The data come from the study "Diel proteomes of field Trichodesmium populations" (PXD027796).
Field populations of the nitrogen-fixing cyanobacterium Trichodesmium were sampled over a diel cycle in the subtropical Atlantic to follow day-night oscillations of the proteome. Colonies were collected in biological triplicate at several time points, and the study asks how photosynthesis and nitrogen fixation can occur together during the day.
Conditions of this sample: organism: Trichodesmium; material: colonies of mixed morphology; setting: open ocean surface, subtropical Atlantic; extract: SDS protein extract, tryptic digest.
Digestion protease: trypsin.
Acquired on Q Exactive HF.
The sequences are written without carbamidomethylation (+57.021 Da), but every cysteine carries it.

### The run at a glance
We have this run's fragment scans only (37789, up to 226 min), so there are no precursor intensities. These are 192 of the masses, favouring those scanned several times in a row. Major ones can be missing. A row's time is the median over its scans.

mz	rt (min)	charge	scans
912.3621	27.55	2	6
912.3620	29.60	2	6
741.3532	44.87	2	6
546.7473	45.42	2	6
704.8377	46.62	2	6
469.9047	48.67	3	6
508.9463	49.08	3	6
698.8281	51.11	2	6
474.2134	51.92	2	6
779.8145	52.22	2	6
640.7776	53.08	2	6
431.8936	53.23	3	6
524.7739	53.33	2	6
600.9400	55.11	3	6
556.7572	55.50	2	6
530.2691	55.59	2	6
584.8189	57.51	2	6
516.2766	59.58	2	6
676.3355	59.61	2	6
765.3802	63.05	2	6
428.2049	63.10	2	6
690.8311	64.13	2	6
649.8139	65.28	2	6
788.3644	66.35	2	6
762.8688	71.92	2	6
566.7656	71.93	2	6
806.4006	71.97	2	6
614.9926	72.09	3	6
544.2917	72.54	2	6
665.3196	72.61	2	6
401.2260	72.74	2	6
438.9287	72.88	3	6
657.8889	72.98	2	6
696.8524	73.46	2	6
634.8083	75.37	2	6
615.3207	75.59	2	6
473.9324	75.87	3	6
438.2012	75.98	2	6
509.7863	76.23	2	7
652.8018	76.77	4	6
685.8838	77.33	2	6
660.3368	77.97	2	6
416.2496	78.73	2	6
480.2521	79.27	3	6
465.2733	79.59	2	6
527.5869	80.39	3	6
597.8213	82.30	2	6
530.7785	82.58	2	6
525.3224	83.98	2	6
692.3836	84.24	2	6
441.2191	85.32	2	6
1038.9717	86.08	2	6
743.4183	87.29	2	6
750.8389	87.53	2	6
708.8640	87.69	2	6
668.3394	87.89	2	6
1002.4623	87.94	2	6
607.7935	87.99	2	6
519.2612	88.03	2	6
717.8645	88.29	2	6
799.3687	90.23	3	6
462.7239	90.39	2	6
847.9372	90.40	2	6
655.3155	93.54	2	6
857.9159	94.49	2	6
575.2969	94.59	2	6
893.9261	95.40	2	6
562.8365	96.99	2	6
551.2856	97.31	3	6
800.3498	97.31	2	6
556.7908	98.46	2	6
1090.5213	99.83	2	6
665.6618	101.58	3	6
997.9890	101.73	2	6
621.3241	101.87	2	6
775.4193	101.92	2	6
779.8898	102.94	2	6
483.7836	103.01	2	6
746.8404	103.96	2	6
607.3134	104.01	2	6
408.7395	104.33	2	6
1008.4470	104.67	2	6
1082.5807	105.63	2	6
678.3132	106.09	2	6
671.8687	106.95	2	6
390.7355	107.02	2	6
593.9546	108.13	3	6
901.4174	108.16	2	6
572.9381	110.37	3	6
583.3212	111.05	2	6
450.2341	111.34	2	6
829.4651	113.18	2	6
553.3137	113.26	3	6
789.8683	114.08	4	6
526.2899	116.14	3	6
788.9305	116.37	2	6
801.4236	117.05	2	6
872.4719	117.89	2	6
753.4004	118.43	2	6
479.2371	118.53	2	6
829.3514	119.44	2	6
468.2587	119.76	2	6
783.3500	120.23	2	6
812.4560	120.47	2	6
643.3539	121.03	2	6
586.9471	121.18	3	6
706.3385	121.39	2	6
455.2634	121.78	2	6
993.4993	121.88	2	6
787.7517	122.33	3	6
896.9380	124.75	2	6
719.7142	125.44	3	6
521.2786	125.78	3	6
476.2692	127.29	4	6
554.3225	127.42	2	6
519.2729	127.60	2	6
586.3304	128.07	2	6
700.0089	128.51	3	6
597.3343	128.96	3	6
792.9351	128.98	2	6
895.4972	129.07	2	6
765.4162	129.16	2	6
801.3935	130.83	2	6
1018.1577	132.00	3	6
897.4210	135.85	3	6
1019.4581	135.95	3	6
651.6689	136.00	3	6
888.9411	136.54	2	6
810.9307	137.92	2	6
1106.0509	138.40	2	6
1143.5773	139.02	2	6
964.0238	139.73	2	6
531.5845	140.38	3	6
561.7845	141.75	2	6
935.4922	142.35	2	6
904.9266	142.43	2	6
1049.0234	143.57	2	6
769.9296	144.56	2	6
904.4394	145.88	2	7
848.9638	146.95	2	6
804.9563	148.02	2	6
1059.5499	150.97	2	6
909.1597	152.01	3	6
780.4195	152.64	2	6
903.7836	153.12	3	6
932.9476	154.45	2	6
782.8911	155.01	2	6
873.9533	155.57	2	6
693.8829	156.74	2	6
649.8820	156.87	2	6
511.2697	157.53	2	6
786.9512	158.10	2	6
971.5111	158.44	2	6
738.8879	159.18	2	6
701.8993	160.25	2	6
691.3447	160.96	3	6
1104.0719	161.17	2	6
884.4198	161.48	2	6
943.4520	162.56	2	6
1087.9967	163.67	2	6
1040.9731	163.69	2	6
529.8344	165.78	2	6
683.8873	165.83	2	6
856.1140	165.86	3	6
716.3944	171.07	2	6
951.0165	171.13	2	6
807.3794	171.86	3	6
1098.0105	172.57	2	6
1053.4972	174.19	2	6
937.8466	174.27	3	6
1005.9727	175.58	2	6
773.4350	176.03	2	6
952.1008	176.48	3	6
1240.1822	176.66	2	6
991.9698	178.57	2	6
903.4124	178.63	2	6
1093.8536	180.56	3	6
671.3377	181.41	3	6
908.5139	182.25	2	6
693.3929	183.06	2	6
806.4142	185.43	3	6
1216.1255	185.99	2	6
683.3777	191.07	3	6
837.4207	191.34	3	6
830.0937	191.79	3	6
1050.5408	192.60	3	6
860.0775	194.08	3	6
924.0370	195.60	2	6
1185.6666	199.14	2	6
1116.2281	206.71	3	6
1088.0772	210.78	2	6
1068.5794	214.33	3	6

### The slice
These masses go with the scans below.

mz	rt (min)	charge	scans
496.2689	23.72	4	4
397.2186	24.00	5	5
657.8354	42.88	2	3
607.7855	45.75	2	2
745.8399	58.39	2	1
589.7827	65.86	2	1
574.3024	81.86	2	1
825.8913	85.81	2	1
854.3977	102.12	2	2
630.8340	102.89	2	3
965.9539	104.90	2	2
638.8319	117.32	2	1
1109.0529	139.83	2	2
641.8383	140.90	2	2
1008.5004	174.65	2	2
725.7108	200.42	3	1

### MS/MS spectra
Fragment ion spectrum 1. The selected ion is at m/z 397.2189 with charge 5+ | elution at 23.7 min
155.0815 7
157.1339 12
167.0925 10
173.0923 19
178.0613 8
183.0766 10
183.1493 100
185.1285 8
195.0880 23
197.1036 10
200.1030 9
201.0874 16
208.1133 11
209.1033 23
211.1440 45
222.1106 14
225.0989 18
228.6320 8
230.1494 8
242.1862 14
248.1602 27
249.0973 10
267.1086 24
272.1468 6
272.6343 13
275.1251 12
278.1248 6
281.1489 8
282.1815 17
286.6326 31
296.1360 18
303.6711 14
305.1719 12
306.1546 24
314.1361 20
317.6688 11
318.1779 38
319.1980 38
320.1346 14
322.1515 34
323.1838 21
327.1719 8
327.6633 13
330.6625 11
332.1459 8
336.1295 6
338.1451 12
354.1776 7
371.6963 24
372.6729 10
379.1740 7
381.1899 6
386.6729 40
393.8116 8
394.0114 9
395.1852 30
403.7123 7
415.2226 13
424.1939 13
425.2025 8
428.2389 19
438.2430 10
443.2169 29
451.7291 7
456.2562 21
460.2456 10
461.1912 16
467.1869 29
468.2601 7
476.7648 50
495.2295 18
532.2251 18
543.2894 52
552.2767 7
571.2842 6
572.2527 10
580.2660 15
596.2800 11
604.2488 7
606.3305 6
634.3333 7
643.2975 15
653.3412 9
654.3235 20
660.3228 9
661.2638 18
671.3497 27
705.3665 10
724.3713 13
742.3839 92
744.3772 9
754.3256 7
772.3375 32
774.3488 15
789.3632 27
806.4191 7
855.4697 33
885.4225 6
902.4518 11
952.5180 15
Proposed peptides:
1) KGHHEAELKPLAQSHATK	more likely than not
2) KGHHEAEIKPLAQSHATK	less likely
These differ only by I and L, which have the same mass.
Fragment assignments, assuming the first: 248.16 y2 +TK; 319.20 y3 +A; 456.26 y4 +H; 228.63 y4^2+; 543.29 y5 +S; 272.15 y5^2+; 671.35 y6 +Q; 742.38 y7 +A; 371.70 y7^2+; 855.47 y8 +L; 428.24 y8^2+; 952.52 y9 +P; 476.76 y9^2+; 318.18 y9^3+; 323.18 b3 +KGH; 460.25 b4 +H; 660.32 b6 +EA; 330.66 b6^2+; 789.36 b7 +E; 395.19 b7^2+; 902.45 b8 +L; 451.73 b8^2+; 230.15 y2-H2O; 438.24 y4-H2O; 653.34 y6-H2O; 654.32 y6-NH3; 327.17 y6-H2O^2+; 327.66 y6-NH3^2+; 724.37 y7-H2O; 305.17 b3-H2O; 306.15 b3-NH3; 443.22 b4-NH3; 222.11 b4-NH3^2+; 572.25 b5-NH3; 286.63 b5-NH3^2+; 643.30 b6-NH3; 322.15 b6-NH3^2+; 772.34 b7-NH3; 386.67 b7-NH3^2+; 885.42 b8-NH3; 393.81 prec-NH3^5+; 155.08 int. AT-H2O; 157.13 int. LA-CO; 167.09 int. GH-CO; 173.09 int. AT; 183.08 int. EA-H2O; 183.15 int. PL-CO; 185.13 int. LA; 195.09 int. GH; 197.10 int. SH-CO; 200.10 int. AQ; 201.09 int. EA; 209.10 int. HA; 211.14 int. PL; 225.10 int. SH; 242.19 int. LK; 249.10 int. HE-H2O; 267.11 int. HE; 275.13 int. HH; 278.12 int. SHA-H2O; 282.18 int. PLA; 296.14 int. SHA; 320.13 int. HEA-H2O; 332.15 int. GHH; 338.15 int. HEA; 424.19 int. AQSH; 461.19 int. GHHE; 467.19 int. HEAE; 634.33 int. PLAQSH; 394.01 prec-NH3^5+ M+1

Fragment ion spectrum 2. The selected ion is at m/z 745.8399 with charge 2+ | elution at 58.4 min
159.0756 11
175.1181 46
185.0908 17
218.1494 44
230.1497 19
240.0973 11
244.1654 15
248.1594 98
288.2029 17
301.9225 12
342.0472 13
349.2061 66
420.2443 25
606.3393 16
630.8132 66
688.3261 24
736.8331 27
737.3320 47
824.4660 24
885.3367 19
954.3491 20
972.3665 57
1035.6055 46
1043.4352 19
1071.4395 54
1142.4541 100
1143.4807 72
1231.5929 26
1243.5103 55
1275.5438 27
Proposed peptides:
1) DDGYRYDSVATTK	almost certain
Fragment assignments: 248.16 y2 +TK; 349.21 y3 +T; 420.24 y4 +A; 606.34 y6 +SV; 630.81 y11^2+; 688.33 y12^2+ +D; 885.34 b7; 972.37 b8 +S; 1071.44 b9 +V; 1243.51 b11 +AT; 230.15 y2-H2O; 954.35 b8-H2O; 1043.44 a9; 736.83 prec-H2O^2+; 737.33 prec-NH3^2+

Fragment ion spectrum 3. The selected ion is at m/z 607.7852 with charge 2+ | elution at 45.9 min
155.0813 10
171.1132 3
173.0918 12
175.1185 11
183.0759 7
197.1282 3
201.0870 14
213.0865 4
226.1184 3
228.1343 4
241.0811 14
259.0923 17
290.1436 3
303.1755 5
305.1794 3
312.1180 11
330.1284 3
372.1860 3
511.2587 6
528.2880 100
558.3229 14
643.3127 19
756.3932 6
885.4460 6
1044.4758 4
Proposed peptides:
1) EAEEIDPQQR	almost certain
Fragment assignments: 175.12 y1 +R; 303.18 y2 +Q; 528.29 y4 +PQ; 643.31 y5 +D; 756.39 y6 +I; 885.45 y7 +E; 201.09 b2 +EA; 330.13 b3 +E; 511.26 y4-NH3; 183.08 b2-H2O; 312.12 b3-H2O; 173.09 a2; 213.09 int. DP; 226.12 int. PQ; 241.08 int. EE-H2O; 259.09 int. EE

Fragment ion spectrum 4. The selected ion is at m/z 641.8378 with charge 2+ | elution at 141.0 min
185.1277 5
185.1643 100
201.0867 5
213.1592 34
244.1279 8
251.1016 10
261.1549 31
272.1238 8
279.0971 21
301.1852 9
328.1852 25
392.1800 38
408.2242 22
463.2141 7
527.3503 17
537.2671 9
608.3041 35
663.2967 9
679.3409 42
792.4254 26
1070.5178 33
Proposed peptides:
1) IVDYLAAEFNK	almost certain
Fragment assignments: 261.15 y2 +NK; 408.22 y3 +F; 537.27 y4 +E; 608.30 y5 +A; 679.34 y6 +A; 792.43 y7 +L; 1070.52 y9 +DY; 213.16 b2 +IV; 328.19 b3 +D; 244.13 y2-NH3; 185.16 a2; 185.13 int. LA; 201.09 int. AE; 251.10 int. DY-CO; 272.12 int. AAE; 279.10 int. DY; 392.18 int. DYL

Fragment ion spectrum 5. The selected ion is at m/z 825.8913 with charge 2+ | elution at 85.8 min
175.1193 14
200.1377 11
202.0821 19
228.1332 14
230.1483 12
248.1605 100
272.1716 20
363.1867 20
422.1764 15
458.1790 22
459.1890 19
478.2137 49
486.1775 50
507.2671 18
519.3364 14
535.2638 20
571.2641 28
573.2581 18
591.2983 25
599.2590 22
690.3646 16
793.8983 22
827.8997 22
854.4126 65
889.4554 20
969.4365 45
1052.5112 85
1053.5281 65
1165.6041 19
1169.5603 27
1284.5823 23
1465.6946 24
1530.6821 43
Proposed peptides:
1) SNM[+15.9949]HIYAQVIDDTK	almost certain
Fragment assignments: 248.16 y2 +TK; 363.19 y3 +D; 478.21 y4 +D; 591.30 y5 +I; 690.36 y6 +V; 889.46 y8 +AQ; 1165.60 y10 +IY; 202.08 b2 +SN; 486.18 b4 +M[+15.9949]H; 599.26 b5 +I; 230.15 y2-H2O; 422.18 b4-CH4SO; 535.26 b5-CH4SO; 458.18 a4; 571.26 a5; 793.90 prec-CH4SO^2+; 200.14 int. QV-CO; 228.13 int. QV

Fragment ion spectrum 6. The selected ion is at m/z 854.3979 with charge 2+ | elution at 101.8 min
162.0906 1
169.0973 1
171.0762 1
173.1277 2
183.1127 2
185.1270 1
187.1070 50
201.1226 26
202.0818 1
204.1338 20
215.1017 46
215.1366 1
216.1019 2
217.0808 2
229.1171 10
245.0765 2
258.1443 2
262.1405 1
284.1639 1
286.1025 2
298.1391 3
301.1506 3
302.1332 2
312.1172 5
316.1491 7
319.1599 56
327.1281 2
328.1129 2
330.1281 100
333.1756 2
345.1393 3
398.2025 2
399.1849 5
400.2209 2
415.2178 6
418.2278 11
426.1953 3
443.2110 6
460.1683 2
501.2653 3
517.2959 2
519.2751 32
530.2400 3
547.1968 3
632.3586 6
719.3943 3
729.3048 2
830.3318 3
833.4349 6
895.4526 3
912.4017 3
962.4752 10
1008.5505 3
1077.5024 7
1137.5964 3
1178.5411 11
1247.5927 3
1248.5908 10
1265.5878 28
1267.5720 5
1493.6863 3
Proposed peptides:
1) DVDISTDENSITVN[+0.9840]GK	almost certain
Fragment assignments: 204.13 y2 +GK; 319.16 y3 +N[+0.9840]; 418.23 y4 +V; 519.28 y5 +T; 632.36 y6 +I; 719.39 y7 +S; 833.43 y8 +N; 962.48 y9 +E; 1077.50 y10 +D; 1178.54 y11 +T; 1265.59 y12 +S; 1493.69 y14 +DI; 215.10 b2 +DV; 330.13 b3 +D; 443.21 b4 +I; 530.24 b5 +S; 301.15 y3-H2O; 501.27 y5-H2O; 312.12 b3-H2O; 187.11 a2; 302.13 a3; 415.22 a4; 173.13 int. IS-CO; 183.11 int. IS-H2O; 201.12 int. IS; 202.08 int. NS; 215.14 int. IT; 217.08 int. TD; 229.12 int. DI; 245.08 int. DE; 298.14 int. DIS-H2O; 316.15 int. DIS; 460.17 int. TDEN

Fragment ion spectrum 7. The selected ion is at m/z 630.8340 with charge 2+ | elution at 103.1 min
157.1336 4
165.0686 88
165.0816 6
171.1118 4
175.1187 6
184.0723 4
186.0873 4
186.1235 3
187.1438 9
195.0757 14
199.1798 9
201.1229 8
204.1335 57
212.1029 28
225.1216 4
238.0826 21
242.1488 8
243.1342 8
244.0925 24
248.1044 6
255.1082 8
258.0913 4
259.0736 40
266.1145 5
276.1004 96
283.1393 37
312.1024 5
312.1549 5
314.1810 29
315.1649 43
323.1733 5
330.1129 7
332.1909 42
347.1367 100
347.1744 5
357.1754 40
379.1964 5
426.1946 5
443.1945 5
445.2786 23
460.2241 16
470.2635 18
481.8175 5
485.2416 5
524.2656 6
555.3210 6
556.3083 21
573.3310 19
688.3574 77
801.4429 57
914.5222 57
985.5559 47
Proposed peptides:
1) MQSLIDQLQGK	highly likely
Fragment assignments: 204.13 y2 +GK; 332.19 y3 +Q; 445.28 y4 +L; 573.33 y5 +Q; 688.36 y6 +D; 801.44 y7 +I; 914.52 y8 +L; 347.14 b3 +MQS; 460.22 b4 +L; 186.12 y2-H2O; 314.18 y3-H2O; 315.16 y3-NH3; 556.31 y5-NH3; 330.11 b3-NH3; 443.19 b4-NH3; 186.09 int. QG; 201.12 int. SL; 242.15 int. QL; 244.09 int. DQ; 357.18 int. IDQ

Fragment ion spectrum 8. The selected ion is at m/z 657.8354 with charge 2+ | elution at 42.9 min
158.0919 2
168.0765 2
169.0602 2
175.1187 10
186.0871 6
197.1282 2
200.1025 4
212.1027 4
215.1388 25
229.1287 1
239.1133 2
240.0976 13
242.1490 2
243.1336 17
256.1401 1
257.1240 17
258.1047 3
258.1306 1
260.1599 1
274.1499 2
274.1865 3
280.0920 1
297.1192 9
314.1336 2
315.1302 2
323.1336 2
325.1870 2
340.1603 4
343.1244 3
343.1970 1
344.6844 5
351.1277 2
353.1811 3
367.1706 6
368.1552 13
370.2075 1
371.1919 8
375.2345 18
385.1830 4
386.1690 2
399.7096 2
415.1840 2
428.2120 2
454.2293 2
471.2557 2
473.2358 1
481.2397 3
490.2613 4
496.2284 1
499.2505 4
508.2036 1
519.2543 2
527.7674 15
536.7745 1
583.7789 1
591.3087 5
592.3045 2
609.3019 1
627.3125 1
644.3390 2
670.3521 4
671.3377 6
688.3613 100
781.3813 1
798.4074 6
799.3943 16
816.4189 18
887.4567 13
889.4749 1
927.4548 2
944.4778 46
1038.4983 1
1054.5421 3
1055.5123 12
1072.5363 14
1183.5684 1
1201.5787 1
Proposed peptides:
1) LEQGAQPTDTVR	almost certain
Fragment assignments: 175.12 y1 +R; 274.19 y2 +V; 375.23 y3 +T; 490.26 y4 +D; 591.31 y5 +T; 688.36 y6 +P; 344.68 y6^2+; 816.42 y7 +Q; 887.46 y8 +A; 944.48 y9 +G; 1072.54 y10 +Q; 536.77 y10^2+; 1201.58 y11 +E; 243.13 b2 +LE; 371.19 b3 +Q; 428.21 b4 +G; 499.25 b5 +A; 627.31 b6 +Q; 158.09 y1-NH3; 473.24 y4-NH3; 670.35 y6-H2O; 671.34 y6-NH3; 798.41 y7-H2O; 799.39 y7-NH3; 399.71 y7-H2O^2+; 927.45 y9-NH3; 1055.51 y10-NH3; 527.77 y10-H2O^2+; 1183.57 y11-H2O; 353.18 b3-H2O; 481.24 b5-H2O; 609.30 b6-H2O; 215.14 a2; 343.20 a3; 471.26 a5; 186.09 int. QG; 200.10 int. AQ; 257.12 int. QGA; 297.12 int. EQG-H2O; 314.13 int. PTD; 315.13 int. EQG; 385.18 int. QGAQ; 386.17 int. EQGA; 415.18 int. PTDT

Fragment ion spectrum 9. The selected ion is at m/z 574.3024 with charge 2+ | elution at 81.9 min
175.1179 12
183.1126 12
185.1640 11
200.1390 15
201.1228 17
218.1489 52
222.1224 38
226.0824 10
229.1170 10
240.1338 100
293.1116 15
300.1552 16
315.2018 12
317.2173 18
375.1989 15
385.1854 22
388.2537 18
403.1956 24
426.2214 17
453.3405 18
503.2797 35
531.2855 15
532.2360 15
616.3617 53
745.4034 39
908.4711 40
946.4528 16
Proposed peptides:
1) [-17.0265]-QKYEIDGLAK	almost certain
Fragment assignments: 218.15 y2 +AK; 388.25 y4 +GL; 503.28 y5 +D; 616.36 y6 +I; 745.40 y7 +E; 908.47 y8 +Y; 240.13 b2 +[-17.0265]-QK; 403.20 b3 +Y; 532.24 b4 +E; 200.14 y2-H2O; 201.12 y2-NH3; 222.12 b2-H2O; 385.19 b3-H2O; 375.20 a3; 229.12 int. ID; 293.11 int. YE

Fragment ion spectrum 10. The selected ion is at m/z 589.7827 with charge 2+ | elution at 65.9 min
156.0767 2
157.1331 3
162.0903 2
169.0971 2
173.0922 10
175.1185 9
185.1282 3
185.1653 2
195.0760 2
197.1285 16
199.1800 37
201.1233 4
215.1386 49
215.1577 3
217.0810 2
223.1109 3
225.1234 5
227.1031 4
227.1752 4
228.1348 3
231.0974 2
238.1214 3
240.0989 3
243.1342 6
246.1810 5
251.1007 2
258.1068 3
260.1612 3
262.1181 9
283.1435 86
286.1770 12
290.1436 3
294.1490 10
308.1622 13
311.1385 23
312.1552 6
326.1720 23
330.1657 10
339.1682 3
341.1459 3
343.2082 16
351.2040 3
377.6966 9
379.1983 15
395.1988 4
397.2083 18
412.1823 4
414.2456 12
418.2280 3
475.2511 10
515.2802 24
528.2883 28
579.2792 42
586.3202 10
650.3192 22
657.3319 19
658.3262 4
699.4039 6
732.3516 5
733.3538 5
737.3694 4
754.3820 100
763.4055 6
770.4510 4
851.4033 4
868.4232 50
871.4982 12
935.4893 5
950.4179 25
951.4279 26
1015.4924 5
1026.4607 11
Proposed peptides:
1) YFNPENAPAR	almost certain
Fragment assignments: 175.12 y1 +R; 343.21 y3 +PA; 414.25 y4 +A; 528.29 y5 +N; 657.33 y6 +E; 754.38 y7 +P; 377.70 y7^2+; 868.42 y8 +N; 1015.49 y9 +F; 311.14 b2 +YF; 851.40 y8-NH3; 283.14 a2; 169.10 int. AP; 227.10 int. PE; 262.12 int. FN; 341.15 int. NPE; 412.18 int. PENA

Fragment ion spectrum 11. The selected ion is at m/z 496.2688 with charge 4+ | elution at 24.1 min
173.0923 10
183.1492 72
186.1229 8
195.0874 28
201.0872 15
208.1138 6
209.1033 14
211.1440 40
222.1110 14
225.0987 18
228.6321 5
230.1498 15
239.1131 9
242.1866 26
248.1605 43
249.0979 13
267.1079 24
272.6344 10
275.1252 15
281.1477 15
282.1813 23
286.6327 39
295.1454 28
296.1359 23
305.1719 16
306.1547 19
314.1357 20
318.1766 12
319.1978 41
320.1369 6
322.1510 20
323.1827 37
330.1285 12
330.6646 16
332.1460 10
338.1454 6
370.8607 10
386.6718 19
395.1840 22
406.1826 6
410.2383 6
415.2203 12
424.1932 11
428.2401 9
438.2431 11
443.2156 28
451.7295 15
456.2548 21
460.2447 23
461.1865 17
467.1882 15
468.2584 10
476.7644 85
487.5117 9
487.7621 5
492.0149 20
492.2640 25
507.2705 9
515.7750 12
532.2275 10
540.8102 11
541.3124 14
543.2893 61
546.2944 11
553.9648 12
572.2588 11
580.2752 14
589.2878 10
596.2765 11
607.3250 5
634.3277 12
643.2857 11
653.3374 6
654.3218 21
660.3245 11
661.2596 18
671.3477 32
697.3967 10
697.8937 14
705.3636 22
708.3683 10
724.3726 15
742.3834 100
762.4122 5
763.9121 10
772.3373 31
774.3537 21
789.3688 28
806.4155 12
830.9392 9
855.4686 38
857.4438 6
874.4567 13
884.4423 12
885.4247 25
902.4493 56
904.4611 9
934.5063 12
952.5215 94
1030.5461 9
Proposed peptides:
1) KGHHEAELKPLAQSHATK	highly likely
2) KGHHEAEIKPLAQSHATK	less likely
These differ only by I and L, which have the same mass.
Fragment assignments, assuming the first: 248.16 y2 +TK; 319.20 y3 +A; 456.25 y4 +H; 228.63 y4^2+; 543.29 y5 +S; 671.35 y6 +Q; 742.38 y7 +A; 855.47 y8 +L; 428.24 y8^2+; 952.52 y9 +P; 476.76 y9^2+; 318.18 y9^3+; 540.81 y10^2+ +K; 697.40 y13^2+ +AEL; 553.96 y15^3+ +HE; 186.12 b2 +KG; 323.18 b3 +H; 460.24 b4 +H; 589.29 b5 +E; 295.15 b5^2+; 660.32 b6 +A; 330.66 b6^2+; 789.37 b7 +E; 395.18 b7^2+; 902.45 b8 +L; 451.73 b8^2+; 1030.55 b9 +K; 515.78 b9^2+; 763.91 b14^2+; 230.15 y2-H2O; 438.24 y4-H2O; 653.34 y6-H2O; 654.32 y6-NH3; 724.37 y7-H2O; 934.51 y9-H2O; 305.17 b3-H2O; 306.15 b3-NH3; 443.22 b4-NH3; 222.11 b4-NH3^2+; 572.26 b5-NH3; 286.63 b5-NH3^2+; 322.15 b6-NH3^2+; 772.34 b7-NH3; 386.67 b7-NH3^2+; 884.44 b8-H2O; 885.42 b8-NH3; 874.46 a8; 492.01 prec-NH3^4+; 173.09 int. AT; 183.15 int. PL-CO; 195.09 int. GH; 201.09 int. EA; 209.10 int. HA; 211.14 int. PL; 225.10 int. SH; 239.11 int. HE-CO; 242.19 int. LK; 249.10 int. HE-H2O; 267.11 int. HE; 275.13 int. HH; 282.18 int. PLA; 296.14 int. SHA; 320.14 int. HEA-H2O; 330.13 int. EAE; 332.15 int. GHH; 338.15 int. HEA; 410.24 int. PLAQ; 424.19 int. AQSH; 461.19 int. GHHE; 467.19 int. HEAE; 634.33 int. PLAQSH; 492.26 prec-NH3^4+ M+1; 541.31 y10^2+ M+1; 697.89 y13^2+ M+1

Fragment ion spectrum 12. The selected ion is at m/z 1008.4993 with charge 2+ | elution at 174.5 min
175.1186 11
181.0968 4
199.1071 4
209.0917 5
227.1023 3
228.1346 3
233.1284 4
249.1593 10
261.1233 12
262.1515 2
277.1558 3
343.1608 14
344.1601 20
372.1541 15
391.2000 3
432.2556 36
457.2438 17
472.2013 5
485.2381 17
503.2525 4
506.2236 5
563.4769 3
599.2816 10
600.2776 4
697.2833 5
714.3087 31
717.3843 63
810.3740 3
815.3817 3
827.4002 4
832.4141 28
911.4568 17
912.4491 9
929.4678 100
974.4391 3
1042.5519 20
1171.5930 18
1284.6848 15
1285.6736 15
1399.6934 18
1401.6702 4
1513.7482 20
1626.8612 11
Proposed peptides:
1) EPYLNDLELPS[+27.9949]GLDSGLR	highly likely
Fragment assignments: 175.12 y1 +R; 432.26 y4 +SGL; 717.38 y7 +GLD; 832.41 y8 +S[+27.9949]; 929.47 y9 +P; 1042.55 y10 +L; 1171.59 y11 +E; 1284.68 y12 +L; 1399.69 y13 +D; 1513.75 y14 +N; 227.10 b2 +EP; 503.25 b4 +YL; 974.44 b8; 815.38 y8-NH3; 911.46 y9-H2O; 912.45 y9-NH3; 209.09 b2-H2O; 372.15 b3-H2O; 485.24 b4-H2O; 599.28 b5-H2O; 714.31 b6-H2O; 199.11 a2; 228.13 int. LN; 233.13 int. PY-CO; 249.16 int. YL-CO; 261.12 int. PY; 277.16 int. YL; 343.16 int. LND; 391.20 int. YLN; 472.20 int. NDLE; 506.22 int. YLND

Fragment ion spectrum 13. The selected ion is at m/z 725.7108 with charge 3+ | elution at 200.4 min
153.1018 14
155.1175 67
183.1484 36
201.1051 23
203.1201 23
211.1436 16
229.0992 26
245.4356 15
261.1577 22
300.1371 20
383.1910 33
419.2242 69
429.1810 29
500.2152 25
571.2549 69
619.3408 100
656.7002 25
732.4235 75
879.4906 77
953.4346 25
Proposed peptides:
1) VMPMAEAAPLGDLFITVTGNK	highly likely
Fragment assignments: 261.16 y2 +NK; 419.22 y4 +TG; 619.34 y6 +TV; 732.42 y7 +I; 879.49 y8 +F; 203.12 a2; 183.15 int. PL-CO; 201.11 int. MP-CO; 211.14 int. PL; 229.10 int. MP; 300.14 int. PMA; 383.19 int. PLGD; 429.18 int. PMAE; 500.22 int. PMAEA; 571.25 int. PMAEAA

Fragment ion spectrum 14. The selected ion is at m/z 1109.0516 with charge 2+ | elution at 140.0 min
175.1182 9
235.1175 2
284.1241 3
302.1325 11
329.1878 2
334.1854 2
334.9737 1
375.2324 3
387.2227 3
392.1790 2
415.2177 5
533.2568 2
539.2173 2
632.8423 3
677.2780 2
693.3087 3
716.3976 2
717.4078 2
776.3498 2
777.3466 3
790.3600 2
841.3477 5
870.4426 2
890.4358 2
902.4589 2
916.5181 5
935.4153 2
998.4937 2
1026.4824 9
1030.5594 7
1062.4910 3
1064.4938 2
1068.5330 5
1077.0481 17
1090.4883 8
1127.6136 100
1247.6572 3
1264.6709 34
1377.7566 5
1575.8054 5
Proposed peptides:
1) VSDLYDM[+15.9949]IHPNSLNNLTVR	almost certain
Fragment assignments: 175.12 y1 +R; 375.23 y3 +TV; 716.40 y6 +NNL; 916.52 y8 +SL; 1030.56 y9 +N; 1127.61 y10 +P; 1264.67 y11 +H; 632.84 y11^2+; 1377.76 y12 +I; 302.13 b3 +VSD; 415.22 b4 +L; 693.31 b6 +YD; 1090.49 b9 +M[+15.9949]IH; 284.12 b3-H2O; 935.42 b8-H2O; 1026.48 b9-CH4SO; 387.22 a4; 1062.49 a9; 1077.05 prec-CH4SO^2+; 235.12 int. HP; 392.18 int. DLY; 539.22 int. LYDM[+15.9949]

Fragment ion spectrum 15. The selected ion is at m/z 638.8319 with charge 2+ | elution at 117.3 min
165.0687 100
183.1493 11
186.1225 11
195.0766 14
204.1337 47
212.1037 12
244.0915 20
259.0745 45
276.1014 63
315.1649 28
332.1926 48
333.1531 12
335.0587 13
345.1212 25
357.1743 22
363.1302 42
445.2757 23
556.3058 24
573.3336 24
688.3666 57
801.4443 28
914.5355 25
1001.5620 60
Compared with scan 7, this peptide measures about 16.00 Da heavier. The peaks in common include scan 7's y2, y3, y4, y5, y6, y7 and y8. Shifted by that mass: scan 7's b3 to 363.13.
Proposed peptides:
1) M[+15.9949]QSLIDQLQGK	almost certain
Fragment assignments: 204.13 y2 +GK; 332.19 y3 +Q; 445.28 y4 +L; 573.33 y5 +Q; 688.37 y6 +D; 801.44 y7 +I; 914.54 y8 +L; 1001.56 y9 +S; 276.10 b2 +M[+15.9949]Q; 363.13 b3 +S; 186.12 y2-H2O; 315.16 y3-NH3; 556.31 y5-NH3; 212.10 b2-CH4SO; 259.07 b2-NH3; 345.12 b3-H2O; 244.09 int. DQ; 357.17 int. IDQ

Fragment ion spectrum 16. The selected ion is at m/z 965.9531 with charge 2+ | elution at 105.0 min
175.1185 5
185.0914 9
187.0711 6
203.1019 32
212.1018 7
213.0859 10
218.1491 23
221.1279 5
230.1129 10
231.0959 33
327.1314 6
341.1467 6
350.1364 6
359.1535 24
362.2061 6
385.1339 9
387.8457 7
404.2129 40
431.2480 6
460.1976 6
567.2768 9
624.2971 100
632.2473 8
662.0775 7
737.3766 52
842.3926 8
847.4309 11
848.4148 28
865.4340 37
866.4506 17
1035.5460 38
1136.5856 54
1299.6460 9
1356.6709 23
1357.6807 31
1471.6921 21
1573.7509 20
Proposed peptides:
1) TEQTDGYTAVQIGYGEAK	almost certain
Fragment assignments: 218.15 y2 +AK; 404.21 y4 +GE; 567.28 y5 +Y; 624.30 y6 +G; 737.38 y7 +I; 865.43 y8 +Q; 1035.55 y10 +AV; 1136.59 y11 +T; 1299.65 y12 +Y; 1356.67 y13 +G; 1471.69 y14 +D; 231.10 b2 +TE; 359.15 b3 +Q; 460.20 b4 +T; 632.25 b6 +DG; 847.43 y8-H2O; 848.41 y8-NH3; 842.39 y16-NH3^2+; 213.09 b2-H2O; 341.15 b3-H2O; 203.10 a2; 187.07 int. GE; 212.10 int. QT-H2O; 230.11 int. QT; 1357.68 y13 M+1

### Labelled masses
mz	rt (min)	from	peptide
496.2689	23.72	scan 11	KGHHEAELKPLAQSHATK
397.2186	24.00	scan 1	KGHHEAELKPLAQSHATK (I or L uncertain)
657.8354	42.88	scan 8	LEQGAQPTDTVR
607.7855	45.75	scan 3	EAEEIDPQQR
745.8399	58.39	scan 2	DDGYRYDSVATTK
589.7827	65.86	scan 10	YFNPENAPAR
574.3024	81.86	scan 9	[-17.0265]-QKYEIDGLAK
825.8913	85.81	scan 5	SNM[+15.9949]HIYAQVIDDTK
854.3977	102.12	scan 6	DVDISTDENSITVN[+0.9840]GK
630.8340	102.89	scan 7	MQSLIDQLQGK
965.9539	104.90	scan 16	TEQTDGYTAVQIGYGEAK
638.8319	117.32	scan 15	M[+15.9949]QSLIDQLQGK
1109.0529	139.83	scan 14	VSDLYDM[+15.9949]IHPNSLNNLTVR
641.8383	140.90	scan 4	IVDYLAAEFNK
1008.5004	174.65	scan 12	EPYLNDLELPS[+27.9949]GLDSGLR
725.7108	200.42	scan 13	VMPMAEAAPLGDLFITVTGNK